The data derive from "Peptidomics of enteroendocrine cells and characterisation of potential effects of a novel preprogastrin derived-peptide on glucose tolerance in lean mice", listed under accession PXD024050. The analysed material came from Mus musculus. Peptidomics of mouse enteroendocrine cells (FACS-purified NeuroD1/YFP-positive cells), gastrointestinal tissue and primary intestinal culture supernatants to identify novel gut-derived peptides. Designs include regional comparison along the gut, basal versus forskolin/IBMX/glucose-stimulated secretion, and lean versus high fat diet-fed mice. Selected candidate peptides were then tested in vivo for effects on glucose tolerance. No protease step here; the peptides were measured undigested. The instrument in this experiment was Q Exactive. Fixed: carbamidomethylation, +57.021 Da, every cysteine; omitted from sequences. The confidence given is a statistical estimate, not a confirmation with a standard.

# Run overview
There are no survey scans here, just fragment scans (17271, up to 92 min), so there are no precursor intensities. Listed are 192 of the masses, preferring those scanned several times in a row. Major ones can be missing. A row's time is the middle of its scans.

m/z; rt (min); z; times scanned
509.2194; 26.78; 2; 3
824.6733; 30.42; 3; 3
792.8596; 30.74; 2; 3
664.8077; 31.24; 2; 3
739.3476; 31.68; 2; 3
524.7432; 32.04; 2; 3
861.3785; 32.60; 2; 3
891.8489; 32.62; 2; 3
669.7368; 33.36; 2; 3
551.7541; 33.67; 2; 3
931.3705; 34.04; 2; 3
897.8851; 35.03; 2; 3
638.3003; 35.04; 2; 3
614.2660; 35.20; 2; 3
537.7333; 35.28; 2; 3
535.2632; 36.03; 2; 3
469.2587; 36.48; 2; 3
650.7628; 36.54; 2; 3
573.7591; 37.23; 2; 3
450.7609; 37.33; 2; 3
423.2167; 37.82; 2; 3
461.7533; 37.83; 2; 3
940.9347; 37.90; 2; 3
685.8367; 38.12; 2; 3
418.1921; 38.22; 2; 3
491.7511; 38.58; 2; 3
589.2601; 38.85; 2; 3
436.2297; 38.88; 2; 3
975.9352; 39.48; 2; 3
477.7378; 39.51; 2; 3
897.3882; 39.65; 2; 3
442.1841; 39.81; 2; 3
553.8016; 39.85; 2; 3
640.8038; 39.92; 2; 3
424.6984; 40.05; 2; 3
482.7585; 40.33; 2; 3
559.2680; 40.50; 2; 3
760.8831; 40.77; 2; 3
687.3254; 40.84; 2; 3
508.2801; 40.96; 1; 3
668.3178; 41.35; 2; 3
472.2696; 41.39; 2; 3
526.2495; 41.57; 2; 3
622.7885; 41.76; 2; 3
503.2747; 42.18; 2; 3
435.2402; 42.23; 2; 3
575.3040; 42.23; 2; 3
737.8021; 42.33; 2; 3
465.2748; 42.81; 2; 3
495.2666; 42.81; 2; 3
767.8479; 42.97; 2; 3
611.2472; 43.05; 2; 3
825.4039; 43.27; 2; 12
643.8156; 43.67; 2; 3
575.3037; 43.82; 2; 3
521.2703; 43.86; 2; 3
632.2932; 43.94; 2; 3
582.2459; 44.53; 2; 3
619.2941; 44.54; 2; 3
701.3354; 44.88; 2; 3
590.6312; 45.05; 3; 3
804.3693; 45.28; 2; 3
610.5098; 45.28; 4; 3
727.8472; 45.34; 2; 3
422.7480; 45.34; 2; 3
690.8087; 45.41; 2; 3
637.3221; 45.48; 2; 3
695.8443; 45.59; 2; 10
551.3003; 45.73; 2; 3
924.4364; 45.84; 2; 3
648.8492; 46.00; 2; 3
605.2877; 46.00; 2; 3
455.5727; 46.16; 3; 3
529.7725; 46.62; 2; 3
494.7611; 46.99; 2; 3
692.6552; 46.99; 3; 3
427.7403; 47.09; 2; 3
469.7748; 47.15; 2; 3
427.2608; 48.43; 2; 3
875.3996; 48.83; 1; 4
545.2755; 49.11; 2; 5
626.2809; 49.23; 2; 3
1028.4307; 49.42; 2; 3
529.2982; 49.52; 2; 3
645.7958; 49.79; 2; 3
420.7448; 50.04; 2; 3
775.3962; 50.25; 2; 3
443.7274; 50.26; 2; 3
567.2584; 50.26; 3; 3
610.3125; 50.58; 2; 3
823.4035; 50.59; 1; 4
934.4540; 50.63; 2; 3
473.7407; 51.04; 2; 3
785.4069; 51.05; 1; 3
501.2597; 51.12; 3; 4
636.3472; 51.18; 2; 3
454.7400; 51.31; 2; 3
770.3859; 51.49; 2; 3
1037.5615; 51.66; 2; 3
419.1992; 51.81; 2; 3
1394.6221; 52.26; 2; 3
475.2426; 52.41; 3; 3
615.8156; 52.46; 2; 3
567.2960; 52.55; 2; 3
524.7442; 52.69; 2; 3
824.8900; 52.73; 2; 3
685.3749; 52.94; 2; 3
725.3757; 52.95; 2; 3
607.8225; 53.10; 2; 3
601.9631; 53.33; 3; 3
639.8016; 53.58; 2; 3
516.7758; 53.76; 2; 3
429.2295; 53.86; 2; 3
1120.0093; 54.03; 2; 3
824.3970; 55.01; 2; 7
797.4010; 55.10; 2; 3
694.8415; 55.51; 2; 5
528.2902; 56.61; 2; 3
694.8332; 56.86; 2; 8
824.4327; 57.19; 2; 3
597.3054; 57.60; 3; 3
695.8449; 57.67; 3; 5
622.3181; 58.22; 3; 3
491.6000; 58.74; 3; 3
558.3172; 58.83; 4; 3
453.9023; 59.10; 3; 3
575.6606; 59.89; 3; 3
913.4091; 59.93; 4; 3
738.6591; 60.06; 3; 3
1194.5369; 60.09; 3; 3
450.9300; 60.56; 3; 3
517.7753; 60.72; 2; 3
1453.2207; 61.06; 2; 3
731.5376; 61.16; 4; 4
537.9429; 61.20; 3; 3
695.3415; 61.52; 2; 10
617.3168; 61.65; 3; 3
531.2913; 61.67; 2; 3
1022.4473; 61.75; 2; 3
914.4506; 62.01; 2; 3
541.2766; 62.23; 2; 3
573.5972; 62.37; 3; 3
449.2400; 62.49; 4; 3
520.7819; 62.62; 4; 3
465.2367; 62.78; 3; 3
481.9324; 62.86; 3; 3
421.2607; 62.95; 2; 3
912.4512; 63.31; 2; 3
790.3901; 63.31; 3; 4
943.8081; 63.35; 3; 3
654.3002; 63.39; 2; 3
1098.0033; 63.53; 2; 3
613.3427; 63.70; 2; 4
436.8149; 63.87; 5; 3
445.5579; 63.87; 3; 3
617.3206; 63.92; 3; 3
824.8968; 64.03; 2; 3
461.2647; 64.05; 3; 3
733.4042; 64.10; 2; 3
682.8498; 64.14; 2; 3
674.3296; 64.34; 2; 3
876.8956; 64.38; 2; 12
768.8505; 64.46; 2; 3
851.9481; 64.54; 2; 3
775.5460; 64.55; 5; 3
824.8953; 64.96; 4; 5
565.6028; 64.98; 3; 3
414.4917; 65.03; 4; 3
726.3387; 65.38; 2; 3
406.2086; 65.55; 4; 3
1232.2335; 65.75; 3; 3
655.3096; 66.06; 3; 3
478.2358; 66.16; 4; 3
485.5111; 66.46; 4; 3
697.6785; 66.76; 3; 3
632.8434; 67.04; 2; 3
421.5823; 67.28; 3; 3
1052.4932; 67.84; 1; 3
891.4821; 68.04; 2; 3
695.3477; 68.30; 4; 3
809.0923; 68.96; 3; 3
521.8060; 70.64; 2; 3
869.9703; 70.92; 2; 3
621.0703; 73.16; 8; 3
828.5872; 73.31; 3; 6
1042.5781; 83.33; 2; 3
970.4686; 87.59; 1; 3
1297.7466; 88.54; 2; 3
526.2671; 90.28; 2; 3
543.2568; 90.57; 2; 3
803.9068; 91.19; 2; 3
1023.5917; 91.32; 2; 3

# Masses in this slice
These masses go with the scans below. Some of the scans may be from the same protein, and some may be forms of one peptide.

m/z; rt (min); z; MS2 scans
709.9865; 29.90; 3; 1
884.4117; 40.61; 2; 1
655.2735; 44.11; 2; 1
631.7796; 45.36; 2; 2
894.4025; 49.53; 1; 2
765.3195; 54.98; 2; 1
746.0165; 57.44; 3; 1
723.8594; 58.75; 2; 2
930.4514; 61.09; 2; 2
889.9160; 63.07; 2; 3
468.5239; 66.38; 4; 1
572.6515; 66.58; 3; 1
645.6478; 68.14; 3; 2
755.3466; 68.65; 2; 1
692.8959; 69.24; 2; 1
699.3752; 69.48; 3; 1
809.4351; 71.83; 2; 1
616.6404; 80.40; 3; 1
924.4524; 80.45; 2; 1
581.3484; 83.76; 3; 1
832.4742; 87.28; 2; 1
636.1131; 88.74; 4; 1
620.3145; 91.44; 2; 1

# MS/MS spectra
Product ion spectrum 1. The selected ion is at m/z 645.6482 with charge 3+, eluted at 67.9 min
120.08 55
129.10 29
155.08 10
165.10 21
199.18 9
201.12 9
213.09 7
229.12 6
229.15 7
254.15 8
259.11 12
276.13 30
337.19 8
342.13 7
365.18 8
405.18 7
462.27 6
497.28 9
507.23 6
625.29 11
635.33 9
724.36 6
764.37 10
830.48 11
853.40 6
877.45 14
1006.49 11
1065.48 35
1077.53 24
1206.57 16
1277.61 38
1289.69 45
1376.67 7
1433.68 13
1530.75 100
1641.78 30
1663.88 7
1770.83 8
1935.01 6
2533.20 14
Candidates:
#1 FQEPGVAEAELEKNMSR, confident
Peaks accounted for: 507.23 [y4], 635.33 [y5], 764.37 [y6], 877.45 [y7], 1006.49 [y8], 1077.53 [y9], 1206.57 [y10], 1277.61 [y11], 1376.67 [y12], 1530.75 [y14], 276.13 [b2], 405.18 [b3], 1641.78 [y15-H2O], 1770.83 [y16-NH3], 259.11 [b2-NH3], 155.08 [int PG], 254.15 [int PGV], 120.08 [immonium F]

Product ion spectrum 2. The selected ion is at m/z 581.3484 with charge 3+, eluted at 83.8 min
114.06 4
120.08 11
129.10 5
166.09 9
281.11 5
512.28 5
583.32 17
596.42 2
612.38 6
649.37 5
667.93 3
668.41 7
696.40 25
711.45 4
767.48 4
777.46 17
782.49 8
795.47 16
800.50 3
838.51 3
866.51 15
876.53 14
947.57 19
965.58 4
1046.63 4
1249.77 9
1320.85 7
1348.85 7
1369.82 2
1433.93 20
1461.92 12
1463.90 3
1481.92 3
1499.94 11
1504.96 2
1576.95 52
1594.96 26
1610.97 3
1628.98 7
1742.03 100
Candidates:
#1 [Acetyl]-AELRALVAVKRVIDF, confident
Peaks accounted for: 166.09 [y1], 281.11 [y2], 649.37 [y5], 777.46 [y6], 876.53 [y7], 947.57 [y8], 1046.63 [y9], 1499.94 [y13], 1628.98 [y14], 114.06 [b1], 512.28 [b4], 583.32 [b5], 696.40 [b6], 795.47 [b7], 866.51 [b8], 965.58 [b9], 1249.77 [b11], 1348.85 [b12], 1461.92 [b13], 1576.95 [b14], 1369.82 [y12-NH3], 1481.92 [y13-H2O], 1610.97 [y14-H2O], 668.41 [a6], 767.48 [a7], 838.51 [a8], 1320.85 [a12], 1433.93 [a13], 1742.03 [parent], 120.08 [immonium F]

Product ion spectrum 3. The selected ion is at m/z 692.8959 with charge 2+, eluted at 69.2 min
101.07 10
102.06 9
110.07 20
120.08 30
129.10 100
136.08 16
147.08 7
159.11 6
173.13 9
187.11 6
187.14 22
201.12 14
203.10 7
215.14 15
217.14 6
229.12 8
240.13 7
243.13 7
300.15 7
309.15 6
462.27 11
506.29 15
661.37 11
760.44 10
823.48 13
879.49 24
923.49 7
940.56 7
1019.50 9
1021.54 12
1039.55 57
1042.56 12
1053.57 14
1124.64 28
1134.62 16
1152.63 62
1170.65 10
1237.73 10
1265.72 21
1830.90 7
Candidates:
#1 TLKYPIEHGIIT, confident
Peaks accounted for: 879.49 [y8], 1042.56 [y9], 1170.65 [y10], 215.14 [b2], 506.29 [b4], 1039.55 [b9], 1152.63 [b10], 1265.72 [b11], 102.06 [y1-H2O], 1021.54 [b9-H2O], 1134.62 [b10-H2O], 187.14 [a2], 1124.64 [a10], 1237.73 [a11], 243.13 [int IE], 110.07 [immonium H], 136.08 [immonium Y]

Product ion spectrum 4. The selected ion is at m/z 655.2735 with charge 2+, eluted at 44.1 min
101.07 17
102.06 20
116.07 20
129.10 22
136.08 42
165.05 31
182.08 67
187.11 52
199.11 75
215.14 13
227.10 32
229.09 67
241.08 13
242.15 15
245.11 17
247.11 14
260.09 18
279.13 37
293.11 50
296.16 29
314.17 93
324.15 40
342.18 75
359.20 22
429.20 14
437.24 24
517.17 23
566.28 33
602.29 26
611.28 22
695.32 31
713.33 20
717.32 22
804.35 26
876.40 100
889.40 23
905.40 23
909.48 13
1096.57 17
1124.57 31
Candidates:
#1 GDSSSPPEIEEY, likely
Peaks accounted for: 182.08 [y1], 876.40 [y7], 260.09 [b3], 293.11 [y2-H2O], 324.15 [int PPE], 437.24 [int PPEI], 566.28 [int PPEIE], 102.06 [immonium E], 136.08 [immonium Y]

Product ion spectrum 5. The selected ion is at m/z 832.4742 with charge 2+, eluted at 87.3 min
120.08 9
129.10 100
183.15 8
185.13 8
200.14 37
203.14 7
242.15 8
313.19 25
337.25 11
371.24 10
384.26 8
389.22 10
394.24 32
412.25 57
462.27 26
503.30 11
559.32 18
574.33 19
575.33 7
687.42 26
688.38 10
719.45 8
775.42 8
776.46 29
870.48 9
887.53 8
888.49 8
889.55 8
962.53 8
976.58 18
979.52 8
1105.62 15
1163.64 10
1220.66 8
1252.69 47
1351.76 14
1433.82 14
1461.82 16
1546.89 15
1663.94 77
Candidates:
#1 [Acetyl]-AAKVFESIGKFGLALA, confident
Peaks accounted for: 203.14 [y2], 719.45 [y7], 776.46 [y8], 889.55 [y9], 976.58 [y10], 1105.62 [y11], 1252.69 [y12], 1351.76 [y13], 313.19 [b3], 412.25 [b4], 559.32 [b5], 888.49 [b8], 1220.66 [b11], 1461.82 [b14], 185.13 [y2-H2O], 394.24 [b4-H2O], 870.48 [b8-H2O], 384.26 [a4], 1433.82 [a14], 1663.94 [parent], 200.14 [int AK], 242.15 [int GLA], 389.22 [int FGLA], 120.08 [immonium F]

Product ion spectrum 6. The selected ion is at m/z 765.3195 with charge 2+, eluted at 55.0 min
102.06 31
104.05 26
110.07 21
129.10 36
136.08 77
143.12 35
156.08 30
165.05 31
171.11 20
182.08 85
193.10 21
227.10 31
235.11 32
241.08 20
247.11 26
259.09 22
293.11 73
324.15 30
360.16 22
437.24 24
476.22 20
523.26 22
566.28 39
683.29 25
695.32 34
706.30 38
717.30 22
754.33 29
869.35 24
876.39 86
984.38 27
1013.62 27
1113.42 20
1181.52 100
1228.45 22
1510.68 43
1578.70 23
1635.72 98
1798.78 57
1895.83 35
Candidates:
#1 GYGDSSSPPEIEEY, possible
Peaks accounted for: 182.08 [y1], 876.39 [y7], 293.11 [y2-H2O], 193.10 [a2], 324.15 [int PPE], 437.24 [int PPEI], 566.28 [int PPEIE], 695.32 [int PPEIEE], 102.06 [immonium E], 136.08 [immonium Y]

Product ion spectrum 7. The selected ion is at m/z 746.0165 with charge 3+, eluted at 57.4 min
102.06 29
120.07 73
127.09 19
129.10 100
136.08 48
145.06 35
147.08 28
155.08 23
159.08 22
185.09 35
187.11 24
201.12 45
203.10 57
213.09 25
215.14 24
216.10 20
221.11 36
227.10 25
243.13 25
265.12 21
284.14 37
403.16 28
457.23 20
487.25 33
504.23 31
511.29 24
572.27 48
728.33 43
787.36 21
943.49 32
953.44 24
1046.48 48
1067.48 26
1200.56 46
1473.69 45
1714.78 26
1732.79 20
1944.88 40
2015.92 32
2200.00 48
Candidates:
#1 SGGTSQDIKGSESSKPWPDATT, probable
Peaks accounted for: 120.07 [y1], 221.11 [y2], 504.23 [y5], 787.36 [y7], 1046.48 [y20++], 145.06 [b2], 1732.79 [b17], 1944.88 [b19], 2015.92 [b20], 102.06 [y1-H2O], 203.10 [y2-H2O], 1200.56 [y11-H2O], 1473.69 [y14-NH3], 457.23 [b10-H2O++], 1714.78 [b17-H2O], 159.08 [int GT], 185.09 [int PD-CO], 213.09 [int PD], 216.10 [int SQ], 284.14 [int PW]

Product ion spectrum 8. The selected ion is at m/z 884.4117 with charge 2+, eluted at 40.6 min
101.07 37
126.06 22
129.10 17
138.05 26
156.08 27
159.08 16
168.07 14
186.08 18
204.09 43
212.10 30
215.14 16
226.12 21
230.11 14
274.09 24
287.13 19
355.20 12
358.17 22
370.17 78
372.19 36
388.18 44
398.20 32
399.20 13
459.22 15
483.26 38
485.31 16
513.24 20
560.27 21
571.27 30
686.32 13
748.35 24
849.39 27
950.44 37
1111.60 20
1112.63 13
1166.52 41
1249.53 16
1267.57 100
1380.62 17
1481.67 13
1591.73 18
Candidates:
#1 SAQTITSETTSTTTTTH, confident
Peaks accounted for: 156.08 [y1], 358.17 [y3], 459.22 [y4], 560.27 [y5], 748.35 [y7], 849.39 [y8], 950.44 [y9], 1166.52 [y11], 1267.57 [y12], 1481.67 [y14], 159.08 [b2], 287.13 [b3], 388.18 [b4], 1249.53 [y12-H2O], 1591.73 [y15-H2O], 370.17 [b4-H2O], 483.26 [b5-H2O], 212.10 [int QT-H2O], 215.14 [int TI], 230.11 [int QT]

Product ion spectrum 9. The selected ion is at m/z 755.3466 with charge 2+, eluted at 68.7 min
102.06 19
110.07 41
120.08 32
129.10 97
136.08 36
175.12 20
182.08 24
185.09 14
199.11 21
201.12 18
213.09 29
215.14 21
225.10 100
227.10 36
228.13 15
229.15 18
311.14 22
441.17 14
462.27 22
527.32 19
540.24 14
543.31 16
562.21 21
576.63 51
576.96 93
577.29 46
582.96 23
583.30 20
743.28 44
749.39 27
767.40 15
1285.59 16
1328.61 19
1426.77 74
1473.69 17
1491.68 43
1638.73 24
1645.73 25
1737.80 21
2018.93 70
Candidates:
#1 SHTDVKVPDFSDY, probable
Peaks accounted for: 182.08 [y1], 743.28 [y6], 1285.59 [y11], 225.10 [b2], 441.17 [b4], 540.24 [b5], 767.40 [b7], 1328.61 [b12], 749.39 [b7-H2O], 110.07 [immonium H], 120.08 [immonium F], 136.08 [immonium Y]

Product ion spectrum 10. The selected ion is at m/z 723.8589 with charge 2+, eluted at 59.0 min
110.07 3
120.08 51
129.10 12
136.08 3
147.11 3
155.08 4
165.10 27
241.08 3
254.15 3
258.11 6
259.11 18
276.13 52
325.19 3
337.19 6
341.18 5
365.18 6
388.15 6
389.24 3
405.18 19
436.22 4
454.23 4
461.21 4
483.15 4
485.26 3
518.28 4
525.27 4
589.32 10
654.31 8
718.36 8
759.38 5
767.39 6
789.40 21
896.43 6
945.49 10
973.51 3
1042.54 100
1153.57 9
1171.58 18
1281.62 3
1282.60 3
Compared with scan 1, this peptide measures about 488.22 Da lighter. Shared peaks include that scan's b2 and b3. Moved by the same mass: scan 1's y5 to 147.11 (y1 here), y7 to 389.24 (y3 here), y8 to 518.28 (y4 here), y9 to 589.32 (y5 here), y10 to 718.36 (y6 here).
Candidates:
#1 FQEPGVAEAELEK, confident
Peaks accounted for: 147.11 [y1], 389.24 [y3], 518.28 [y4], 589.32 [y5], 718.36 [y6], 789.40 [y7], 945.49 [y9], 1042.54 [y10], 276.13 [b2], 405.18 [b3], 129.10 [y1-H2O], 436.22 [y8-NH3++], 1281.62 [y12-H2O], 259.11 [b2-NH3], 388.15 [b3-NH3], 155.08 [int PG], 254.15 [int PGV], 258.11 [int QE], 325.19 [int PGVA], 454.23 [int PGVAE], 525.27 [int PGVAEA], 120.08 [immonium F]

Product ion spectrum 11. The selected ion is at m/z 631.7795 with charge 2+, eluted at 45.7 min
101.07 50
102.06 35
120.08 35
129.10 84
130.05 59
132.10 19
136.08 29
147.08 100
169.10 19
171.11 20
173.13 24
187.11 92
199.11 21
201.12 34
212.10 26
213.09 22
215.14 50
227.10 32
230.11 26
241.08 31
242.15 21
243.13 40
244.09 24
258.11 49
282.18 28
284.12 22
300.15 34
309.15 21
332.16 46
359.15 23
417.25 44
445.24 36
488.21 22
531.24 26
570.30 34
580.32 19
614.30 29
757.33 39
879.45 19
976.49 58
Candidates:
#1 QTEFPEGPTEQ, confident
Peaks accounted for: 147.08 [y1], 531.24 [y5], 757.33 [y7], 230.11 [b2], 359.15 [b3], 130.05 [y1-NH3], 258.11 [y2-H2O], 212.10 [b2-H2O], 213.09 [b2-NH3], 488.21 [b4-H2O], 101.07 [a1], 284.12 [int PEG], 102.06 [immonium E], 120.08 [immonium F]

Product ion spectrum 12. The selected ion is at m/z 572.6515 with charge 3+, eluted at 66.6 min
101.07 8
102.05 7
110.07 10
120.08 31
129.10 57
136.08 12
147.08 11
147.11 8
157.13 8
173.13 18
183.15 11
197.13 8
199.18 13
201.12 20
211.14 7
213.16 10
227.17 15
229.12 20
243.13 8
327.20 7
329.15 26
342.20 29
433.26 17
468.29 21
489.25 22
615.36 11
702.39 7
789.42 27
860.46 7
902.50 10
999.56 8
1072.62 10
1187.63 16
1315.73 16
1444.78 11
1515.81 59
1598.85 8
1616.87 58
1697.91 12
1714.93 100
Candidates:
#1 VTAEKDIVLRPEMSK, confident
Peaks accounted for: 147.11 [y1], 860.46 [y7], 1072.62 [y9], 1187.63 [y10], 1315.73 [y11], 1444.78 [y12], 1515.81 [y13], 1616.87 [y14], 201.12 [b2], 129.10 [y1-H2O], 1598.85 [y14-H2O], 173.13 [a2], 102.05 [immonium E]

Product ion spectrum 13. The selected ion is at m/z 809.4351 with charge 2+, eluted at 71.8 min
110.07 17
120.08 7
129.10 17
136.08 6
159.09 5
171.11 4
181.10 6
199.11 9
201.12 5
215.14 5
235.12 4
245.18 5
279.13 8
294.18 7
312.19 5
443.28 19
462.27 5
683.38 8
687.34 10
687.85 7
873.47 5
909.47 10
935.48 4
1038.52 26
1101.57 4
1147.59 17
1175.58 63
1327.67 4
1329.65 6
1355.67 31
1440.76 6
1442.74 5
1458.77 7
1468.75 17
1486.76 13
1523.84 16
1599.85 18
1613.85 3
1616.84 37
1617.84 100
Candidates:
#1 NELRVAPEEHPTLL, probable
Peaks accounted for: 245.18 [y2], 443.28 [y4], 935.48 [y8], 683.38 [b6], 909.47 [b8], 1038.52 [b9], 1175.58 [b10], 687.34 [b12++], 1486.76 [b13], 1355.67 [b12-H2O], 1468.75 [b13-H2O], 1147.59 [a10], 1458.77 [a13], 171.11 [int VA], 181.10 [int PT-H2O], 199.11 [int PT], 215.14 [int TL], 235.12 [int HP], 294.18 [int PTL-H2O], 312.19 [int PTL], 110.07 [immonium H]

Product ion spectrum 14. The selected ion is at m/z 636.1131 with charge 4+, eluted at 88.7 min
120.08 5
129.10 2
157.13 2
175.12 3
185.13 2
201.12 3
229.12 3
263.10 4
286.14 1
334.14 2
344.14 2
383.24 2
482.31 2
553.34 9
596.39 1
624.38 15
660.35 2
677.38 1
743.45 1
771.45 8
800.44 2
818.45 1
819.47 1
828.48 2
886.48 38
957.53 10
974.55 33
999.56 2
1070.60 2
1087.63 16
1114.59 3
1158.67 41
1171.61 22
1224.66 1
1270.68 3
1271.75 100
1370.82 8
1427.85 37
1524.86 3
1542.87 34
Candidates:
#1 [Acetyl]-ALRVAAFDLDGVLALPSIAGAFRR, confident
Peaks accounted for: 175.12 [y1], 677.38 [y6], 974.55 [y9], 1087.63 [y10], 1158.67 [y11], 1271.75 [y12], 1370.82 [y13], 1427.85 [y14], 1542.87 [y15], 828.48 [y16++], 383.24 [b3], 482.31 [b4], 553.34 [b5], 624.38 [b6], 771.45 [b7], 886.48 [b8], 999.56 [b9], 1114.59 [b10], 1171.61 [b11], 1270.68 [b12], 660.35 [y6-NH3], 957.53 [y9-NH3], 1070.60 [y10-NH3], 1524.86 [y15-H2O], 819.47 [y16-H2O++], 596.39 [a6], 743.45 [a7], 157.13 [int LA-CO], 185.13 [int LA], 201.12 [int SI], 229.12 [int DL], 263.10 [int FD], 286.14 [int LDG], 334.14 [int AFD], 344.14 [int DLD], 120.08 [immonium F]

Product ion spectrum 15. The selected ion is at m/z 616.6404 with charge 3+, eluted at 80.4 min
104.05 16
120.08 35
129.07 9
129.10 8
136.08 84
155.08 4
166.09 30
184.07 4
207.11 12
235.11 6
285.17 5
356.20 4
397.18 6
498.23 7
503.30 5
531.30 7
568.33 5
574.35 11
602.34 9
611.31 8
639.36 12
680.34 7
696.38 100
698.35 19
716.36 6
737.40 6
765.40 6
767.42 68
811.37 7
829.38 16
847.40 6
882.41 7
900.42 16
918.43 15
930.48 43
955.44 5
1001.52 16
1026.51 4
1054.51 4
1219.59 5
Candidates:
#1 AGAGSATLSMAYAGARFVF, confident
Peaks accounted for: 166.09 [y1], 568.33 [y4], 639.36 [y5], 696.38 [y6], 767.42 [y7], 930.48 [y8], 1001.52 [y9], 1219.59 [y11], 129.07 [b2], 716.36 [b9], 847.40 [b10], 918.43 [b11], 397.18 [b6-H2O], 498.23 [b7-H2O], 611.31 [b8-H2O], 698.35 [b9-H2O], 829.38 [b10-H2O], 900.42 [b11-H2O], 207.11 [int AY-CO], 235.11 [int AY], 285.17 [int GAR], 356.20 [int AGAR], 104.05 [immonium M], 120.08 [immonium F], 136.08 [immonium Y]

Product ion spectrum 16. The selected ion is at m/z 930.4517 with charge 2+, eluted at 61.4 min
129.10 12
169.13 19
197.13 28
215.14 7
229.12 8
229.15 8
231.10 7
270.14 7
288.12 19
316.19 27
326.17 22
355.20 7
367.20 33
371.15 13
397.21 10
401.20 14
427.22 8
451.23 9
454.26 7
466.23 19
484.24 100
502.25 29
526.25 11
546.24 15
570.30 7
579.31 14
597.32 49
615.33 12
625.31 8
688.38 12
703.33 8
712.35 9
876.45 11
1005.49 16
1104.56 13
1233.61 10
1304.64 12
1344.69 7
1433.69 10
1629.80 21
Candidates:
#1 TEPVEAEVESTPHPQPL, confident
Peaks accounted for: 229.15 [y2], 454.26 [y4], 688.38 [y6], 876.45 [y8], 1005.49 [y9], 1104.56 [y10], 1233.61 [y11], 1304.64 [y12], 1433.69 [y13], 1629.80 [y15], 231.10 [b2], 427.22 [b4], 326.17 [int EPV], 397.21 [int PVEA], 526.25 [int PVEAE], 625.31 [int PVEAEV]

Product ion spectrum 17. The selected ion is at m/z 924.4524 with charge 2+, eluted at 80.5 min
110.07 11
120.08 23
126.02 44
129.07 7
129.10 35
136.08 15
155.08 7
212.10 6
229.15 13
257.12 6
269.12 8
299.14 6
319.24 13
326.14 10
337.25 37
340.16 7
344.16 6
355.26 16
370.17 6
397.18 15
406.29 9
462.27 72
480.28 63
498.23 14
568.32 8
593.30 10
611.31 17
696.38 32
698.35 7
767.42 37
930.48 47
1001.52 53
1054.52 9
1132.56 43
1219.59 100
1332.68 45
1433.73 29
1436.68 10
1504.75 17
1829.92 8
Same neutral mass as scan 15, at another charge and at about the same time. Shared peaks include scan 15's b2, y4, y6, y7, y8, y9 and y11.
Candidates:
#1 AGAGSATLSMAYAGARFVF, probable
Peaks accounted for: 568.32 [y4], 696.38 [y6], 767.42 [y7], 930.48 [y8], 1001.52 [y9], 1132.56 [y10], 1219.59 [y11], 1332.68 [y12], 1433.73 [y13], 1504.75 [y14], 129.07 [b2], 257.12 [b4], 344.16 [b5], 1436.68 [b16], 326.14 [b5-H2O], 397.18 [b6-H2O], 498.23 [b7-H2O], 611.31 [b8-H2O], 698.35 [b9-H2O], 120.08 [immonium F], 136.08 [immonium Y]

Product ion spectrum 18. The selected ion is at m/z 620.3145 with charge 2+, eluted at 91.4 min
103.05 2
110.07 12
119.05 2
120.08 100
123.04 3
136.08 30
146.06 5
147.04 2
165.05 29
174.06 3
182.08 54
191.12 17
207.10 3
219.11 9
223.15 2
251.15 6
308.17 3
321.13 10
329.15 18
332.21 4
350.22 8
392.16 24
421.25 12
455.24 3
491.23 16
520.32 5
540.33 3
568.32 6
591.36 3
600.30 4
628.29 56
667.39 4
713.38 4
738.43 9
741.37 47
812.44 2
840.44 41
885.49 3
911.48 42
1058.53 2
Candidates:
#1 [Acetyl]-MFAVHLVAFY, confident
Peaks accounted for: 182.08 [y1], 329.15 [y2], 174.06 [b1], 321.13 [b2], 392.16 [b3], 491.23 [b4], 628.29 [b5], 741.37 [b6], 840.44 [b7], 911.48 [b8], 146.06 [a1], 600.30 [a5], 713.38 [a6], 812.44 [a7], 191.12 [int FA-CO], 219.11 [int FA], 223.15 [int HL-CO], 251.15 [int HL], 308.17 [int AVH], 350.22 [int VHL], 421.25 [int AVHL], 455.24 [int FAVH], 110.07 [immonium H], 120.08 [immonium F], 136.08 [immonium Y]

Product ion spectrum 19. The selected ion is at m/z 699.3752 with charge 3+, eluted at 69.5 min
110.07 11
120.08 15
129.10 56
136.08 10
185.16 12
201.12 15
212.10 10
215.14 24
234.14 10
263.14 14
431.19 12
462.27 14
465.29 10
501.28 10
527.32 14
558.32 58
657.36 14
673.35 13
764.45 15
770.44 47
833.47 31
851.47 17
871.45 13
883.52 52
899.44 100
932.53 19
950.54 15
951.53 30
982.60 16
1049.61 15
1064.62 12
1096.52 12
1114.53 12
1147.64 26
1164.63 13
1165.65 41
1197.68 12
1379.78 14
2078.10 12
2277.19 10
Candidates:
#1 KATEIGGILVNTPEDPNLSK, probable
Peaks accounted for: 234.14 [y2], 558.32 [y5], 673.35 [y6], 899.44 [y8], 1114.53 [y10], 657.36 [b7], 770.44 [b8], 883.52 [b9], 1197.68 [b12], 129.10 [y1-H2O], 1096.52 [y10-H2O], 201.12 [int LS], 212.10 [int PN]

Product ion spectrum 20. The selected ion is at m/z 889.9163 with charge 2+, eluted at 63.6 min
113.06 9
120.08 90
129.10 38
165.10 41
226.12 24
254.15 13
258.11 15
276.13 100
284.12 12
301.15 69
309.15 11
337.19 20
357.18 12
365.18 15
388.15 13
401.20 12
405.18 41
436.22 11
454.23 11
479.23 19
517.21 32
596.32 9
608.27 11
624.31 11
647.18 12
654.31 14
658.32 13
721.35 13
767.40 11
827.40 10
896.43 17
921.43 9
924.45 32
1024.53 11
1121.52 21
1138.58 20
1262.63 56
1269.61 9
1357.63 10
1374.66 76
Compared with scan 1, the neutral mass is about 156.10 Da lighter. Recurring here: scan 1's b2 and b3. Shifted by that mass: that scan's y5 to 479.23 (y4 here), y6 to 608.27 (y5 here), y7 to 721.35 (y6 here), y9 to 921.43 (y8 here), y11 to 1121.52 (y10 here).
Candidates:
#1 FQEPGVAEAELEKNMS, probable
Peaks accounted for: 479.23 [y4], 608.27 [y5], 721.35 [y6], 921.43 [y8], 1121.52 [y10], 1374.66 [y13], 276.13 [b2], 405.18 [b3], 658.32 [b6], 1357.63 [y13-NH3], 388.15 [b3-NH3], 254.15 [int PGV], 258.11 [int QE], 284.12 [int EPG], 357.18 [int GVAE], 454.23 [int PGVAE], 120.08 [immonium F]

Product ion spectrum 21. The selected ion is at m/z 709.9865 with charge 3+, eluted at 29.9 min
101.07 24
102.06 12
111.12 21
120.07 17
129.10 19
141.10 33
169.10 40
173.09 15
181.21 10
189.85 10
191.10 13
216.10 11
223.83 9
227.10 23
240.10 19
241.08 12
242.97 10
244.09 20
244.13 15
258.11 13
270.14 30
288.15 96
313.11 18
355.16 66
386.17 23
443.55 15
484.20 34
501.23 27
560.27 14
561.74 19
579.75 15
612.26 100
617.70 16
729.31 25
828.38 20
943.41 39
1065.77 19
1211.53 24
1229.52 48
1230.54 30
Candidates:
#1 EQRGEEVDQSAPEQEQPAT, confident
Peaks accounted for: 120.07 [y1], 191.10 [y2], 288.15 [y3], 258.11 [b2], 729.31 [b6], 828.38 [b7], 943.41 [b8], 579.75 [b10++], 1229.52 [b11], 173.09 [y2-H2O], 270.14 [y3-H2O], 240.10 [b2-H2O], 241.08 [b2-NH3], 1211.53 [b11-H2O], 102.06 [a1], 355.16 [int PEQ], 386.17 [int QEQ], 484.20 [int PEQE], 612.26 [int PEQEQ], 101.07 [immonium Q]

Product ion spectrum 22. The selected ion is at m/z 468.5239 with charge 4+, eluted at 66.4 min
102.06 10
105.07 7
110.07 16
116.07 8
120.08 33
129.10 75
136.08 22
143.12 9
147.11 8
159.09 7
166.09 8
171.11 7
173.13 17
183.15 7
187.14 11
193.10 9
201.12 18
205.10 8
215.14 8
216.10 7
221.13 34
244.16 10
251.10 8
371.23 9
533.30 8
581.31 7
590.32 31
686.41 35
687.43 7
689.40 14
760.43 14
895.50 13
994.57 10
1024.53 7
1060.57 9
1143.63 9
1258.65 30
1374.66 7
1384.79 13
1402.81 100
Candidates:
#1 SQGKVLQATVVAVGSGGKGK, probable
Peaks accounted for: 147.11 [y1], 533.30 [y6], 590.32 [y7], 689.40 [y8], 760.43 [y9], 216.10 [b2], 129.10 [y1-H2O], 895.50 [b9-H2O], 994.57 [b10-H2O]

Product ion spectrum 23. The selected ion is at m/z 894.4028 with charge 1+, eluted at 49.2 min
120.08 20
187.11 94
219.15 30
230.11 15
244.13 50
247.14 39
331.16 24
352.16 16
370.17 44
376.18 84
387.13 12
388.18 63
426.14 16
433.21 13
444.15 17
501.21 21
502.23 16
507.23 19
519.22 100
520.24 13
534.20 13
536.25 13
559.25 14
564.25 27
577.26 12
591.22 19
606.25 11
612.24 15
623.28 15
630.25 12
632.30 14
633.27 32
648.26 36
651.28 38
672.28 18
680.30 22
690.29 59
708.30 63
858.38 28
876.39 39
Candidates:
#1 FVEMGSGPA, confident
Peaks accounted for: 187.11 [y2], 244.13 [y3], 331.16 [y4], 388.18 [y5], 519.22 [y6], 648.26 [y7], 247.14 [b2], 376.18 [b3], 507.23 [b4], 564.25 [b5], 651.28 [b6], 708.30 [b7], 370.17 [y5-H2O], 501.21 [y6-H2O], 630.25 [y7-H2O], 633.27 [b6-H2O], 690.29 [b7-H2O], 219.15 [a2], 536.25 [a5], 623.28 [a6], 680.30 [a7], 876.39 [parent-H2O], 120.08 [immonium F]

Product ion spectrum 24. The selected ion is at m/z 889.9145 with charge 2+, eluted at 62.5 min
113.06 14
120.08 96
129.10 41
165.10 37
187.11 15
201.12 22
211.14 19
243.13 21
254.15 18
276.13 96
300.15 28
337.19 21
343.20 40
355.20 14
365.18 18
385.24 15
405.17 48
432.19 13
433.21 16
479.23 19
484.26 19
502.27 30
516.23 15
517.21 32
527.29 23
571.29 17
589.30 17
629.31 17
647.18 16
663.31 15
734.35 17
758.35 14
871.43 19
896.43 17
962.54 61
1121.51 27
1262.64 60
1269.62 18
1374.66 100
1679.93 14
The same precursor as scan 20. Recurring here: that scan's b2, b3, y4, y10 and y13.
Candidates:
#1 FQEPGVAEAELEKNMS, probable
Peaks accounted for: 479.23 [y4], 1121.51 [y10], 1374.66 [y13], 276.13 [b2], 405.17 [b3], 254.15 [int PGV], 300.15 [int VAE], 120.08 [immonium F]

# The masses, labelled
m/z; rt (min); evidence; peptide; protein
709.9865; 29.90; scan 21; EQRGEEVDQSAPEQEQPAT; Epb41l3
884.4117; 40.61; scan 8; SAQTITSETTSTTTTTH; Epb41l3
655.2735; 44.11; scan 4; GDSSSPPEIEEY (uncertain); Ephx2, if the peptide is right
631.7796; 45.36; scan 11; QTEFPEGPTEQ; Ephx2
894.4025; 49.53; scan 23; FVEMGSGPA; Ephx2
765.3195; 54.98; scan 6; GYGDSSSPPEIEEY (uncertain); Ephx2, if the peptide is right
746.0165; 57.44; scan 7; SGGTSQDIKGSESSKPWPDATT; Thrap3
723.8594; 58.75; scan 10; FQEPGVAEAELEK; Ephx2
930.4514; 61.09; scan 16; TEPVEAEVESTPHPQPL; Epb41l3
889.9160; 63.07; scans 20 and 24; FQEPGVAEAELEKNMS; Ephx2
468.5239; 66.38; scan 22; SQGKVLQATVVAVGSGGKGK; Hspe1
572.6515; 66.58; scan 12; VTAEKDIVLRPEMSK; Ephx2
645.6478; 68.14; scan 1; FQEPGVAEAELEKNMSR; Ephx2
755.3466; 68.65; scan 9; SHTDVKVPDFSDY; Uqcrfs1
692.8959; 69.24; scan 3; TLKYPIEHGIIT; Acta2 (or a close relative)
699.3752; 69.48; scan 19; KATEIGGILVNTPEDPNLSK; Ephx2
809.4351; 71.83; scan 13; NELRVAPEEHPTLL; Acta2 (or a close relative)
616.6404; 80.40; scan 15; AGAGSATLSMAYAGARFVF; Mdh2
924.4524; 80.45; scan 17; AGAGSATLSMAYAGARFVF; Mdh2
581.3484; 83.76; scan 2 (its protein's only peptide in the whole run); [Acetyl]-AELRALVAVKRVIDF; Etfb (rests on one peptide)
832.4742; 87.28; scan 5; [Acetyl]-AAKVFESIGKFGLALA; Phb1
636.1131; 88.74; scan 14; [Acetyl]-ALRVAAFDLDGVLALPSIAGAFRR; Ephx2
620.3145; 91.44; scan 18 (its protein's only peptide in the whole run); [Acetyl]-MFAVHLVAFY; Hkdc1 (rests on one peptide)

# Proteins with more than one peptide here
- Scans 1, 10, 11, 12, 14, 19, 20, 23 and 24: 8 peptides of Bifunctional epoxide hydrolase 2 (Ephx2, P34914). These scans cover residues 2-25, 42-52, 250-258, 385-401, 420-439 and 490-504 of its 554 residues. Scans 4 and 6 may belong here too.
- Scans 3 and 13: 2 peptides of Actin, aortic smooth muscle (Acta2, P62737). These scans cover residues 68-79 and 94-107 of its 377 residues. Each could also come from a close relative.
- Scans 8, 16 and 21: 3 peptides of Band 4.1-like protein 3 (Epb41l3, Q9WV92). These scans cover residues 669-685, 747-765 and 847-863 of its 929 residues.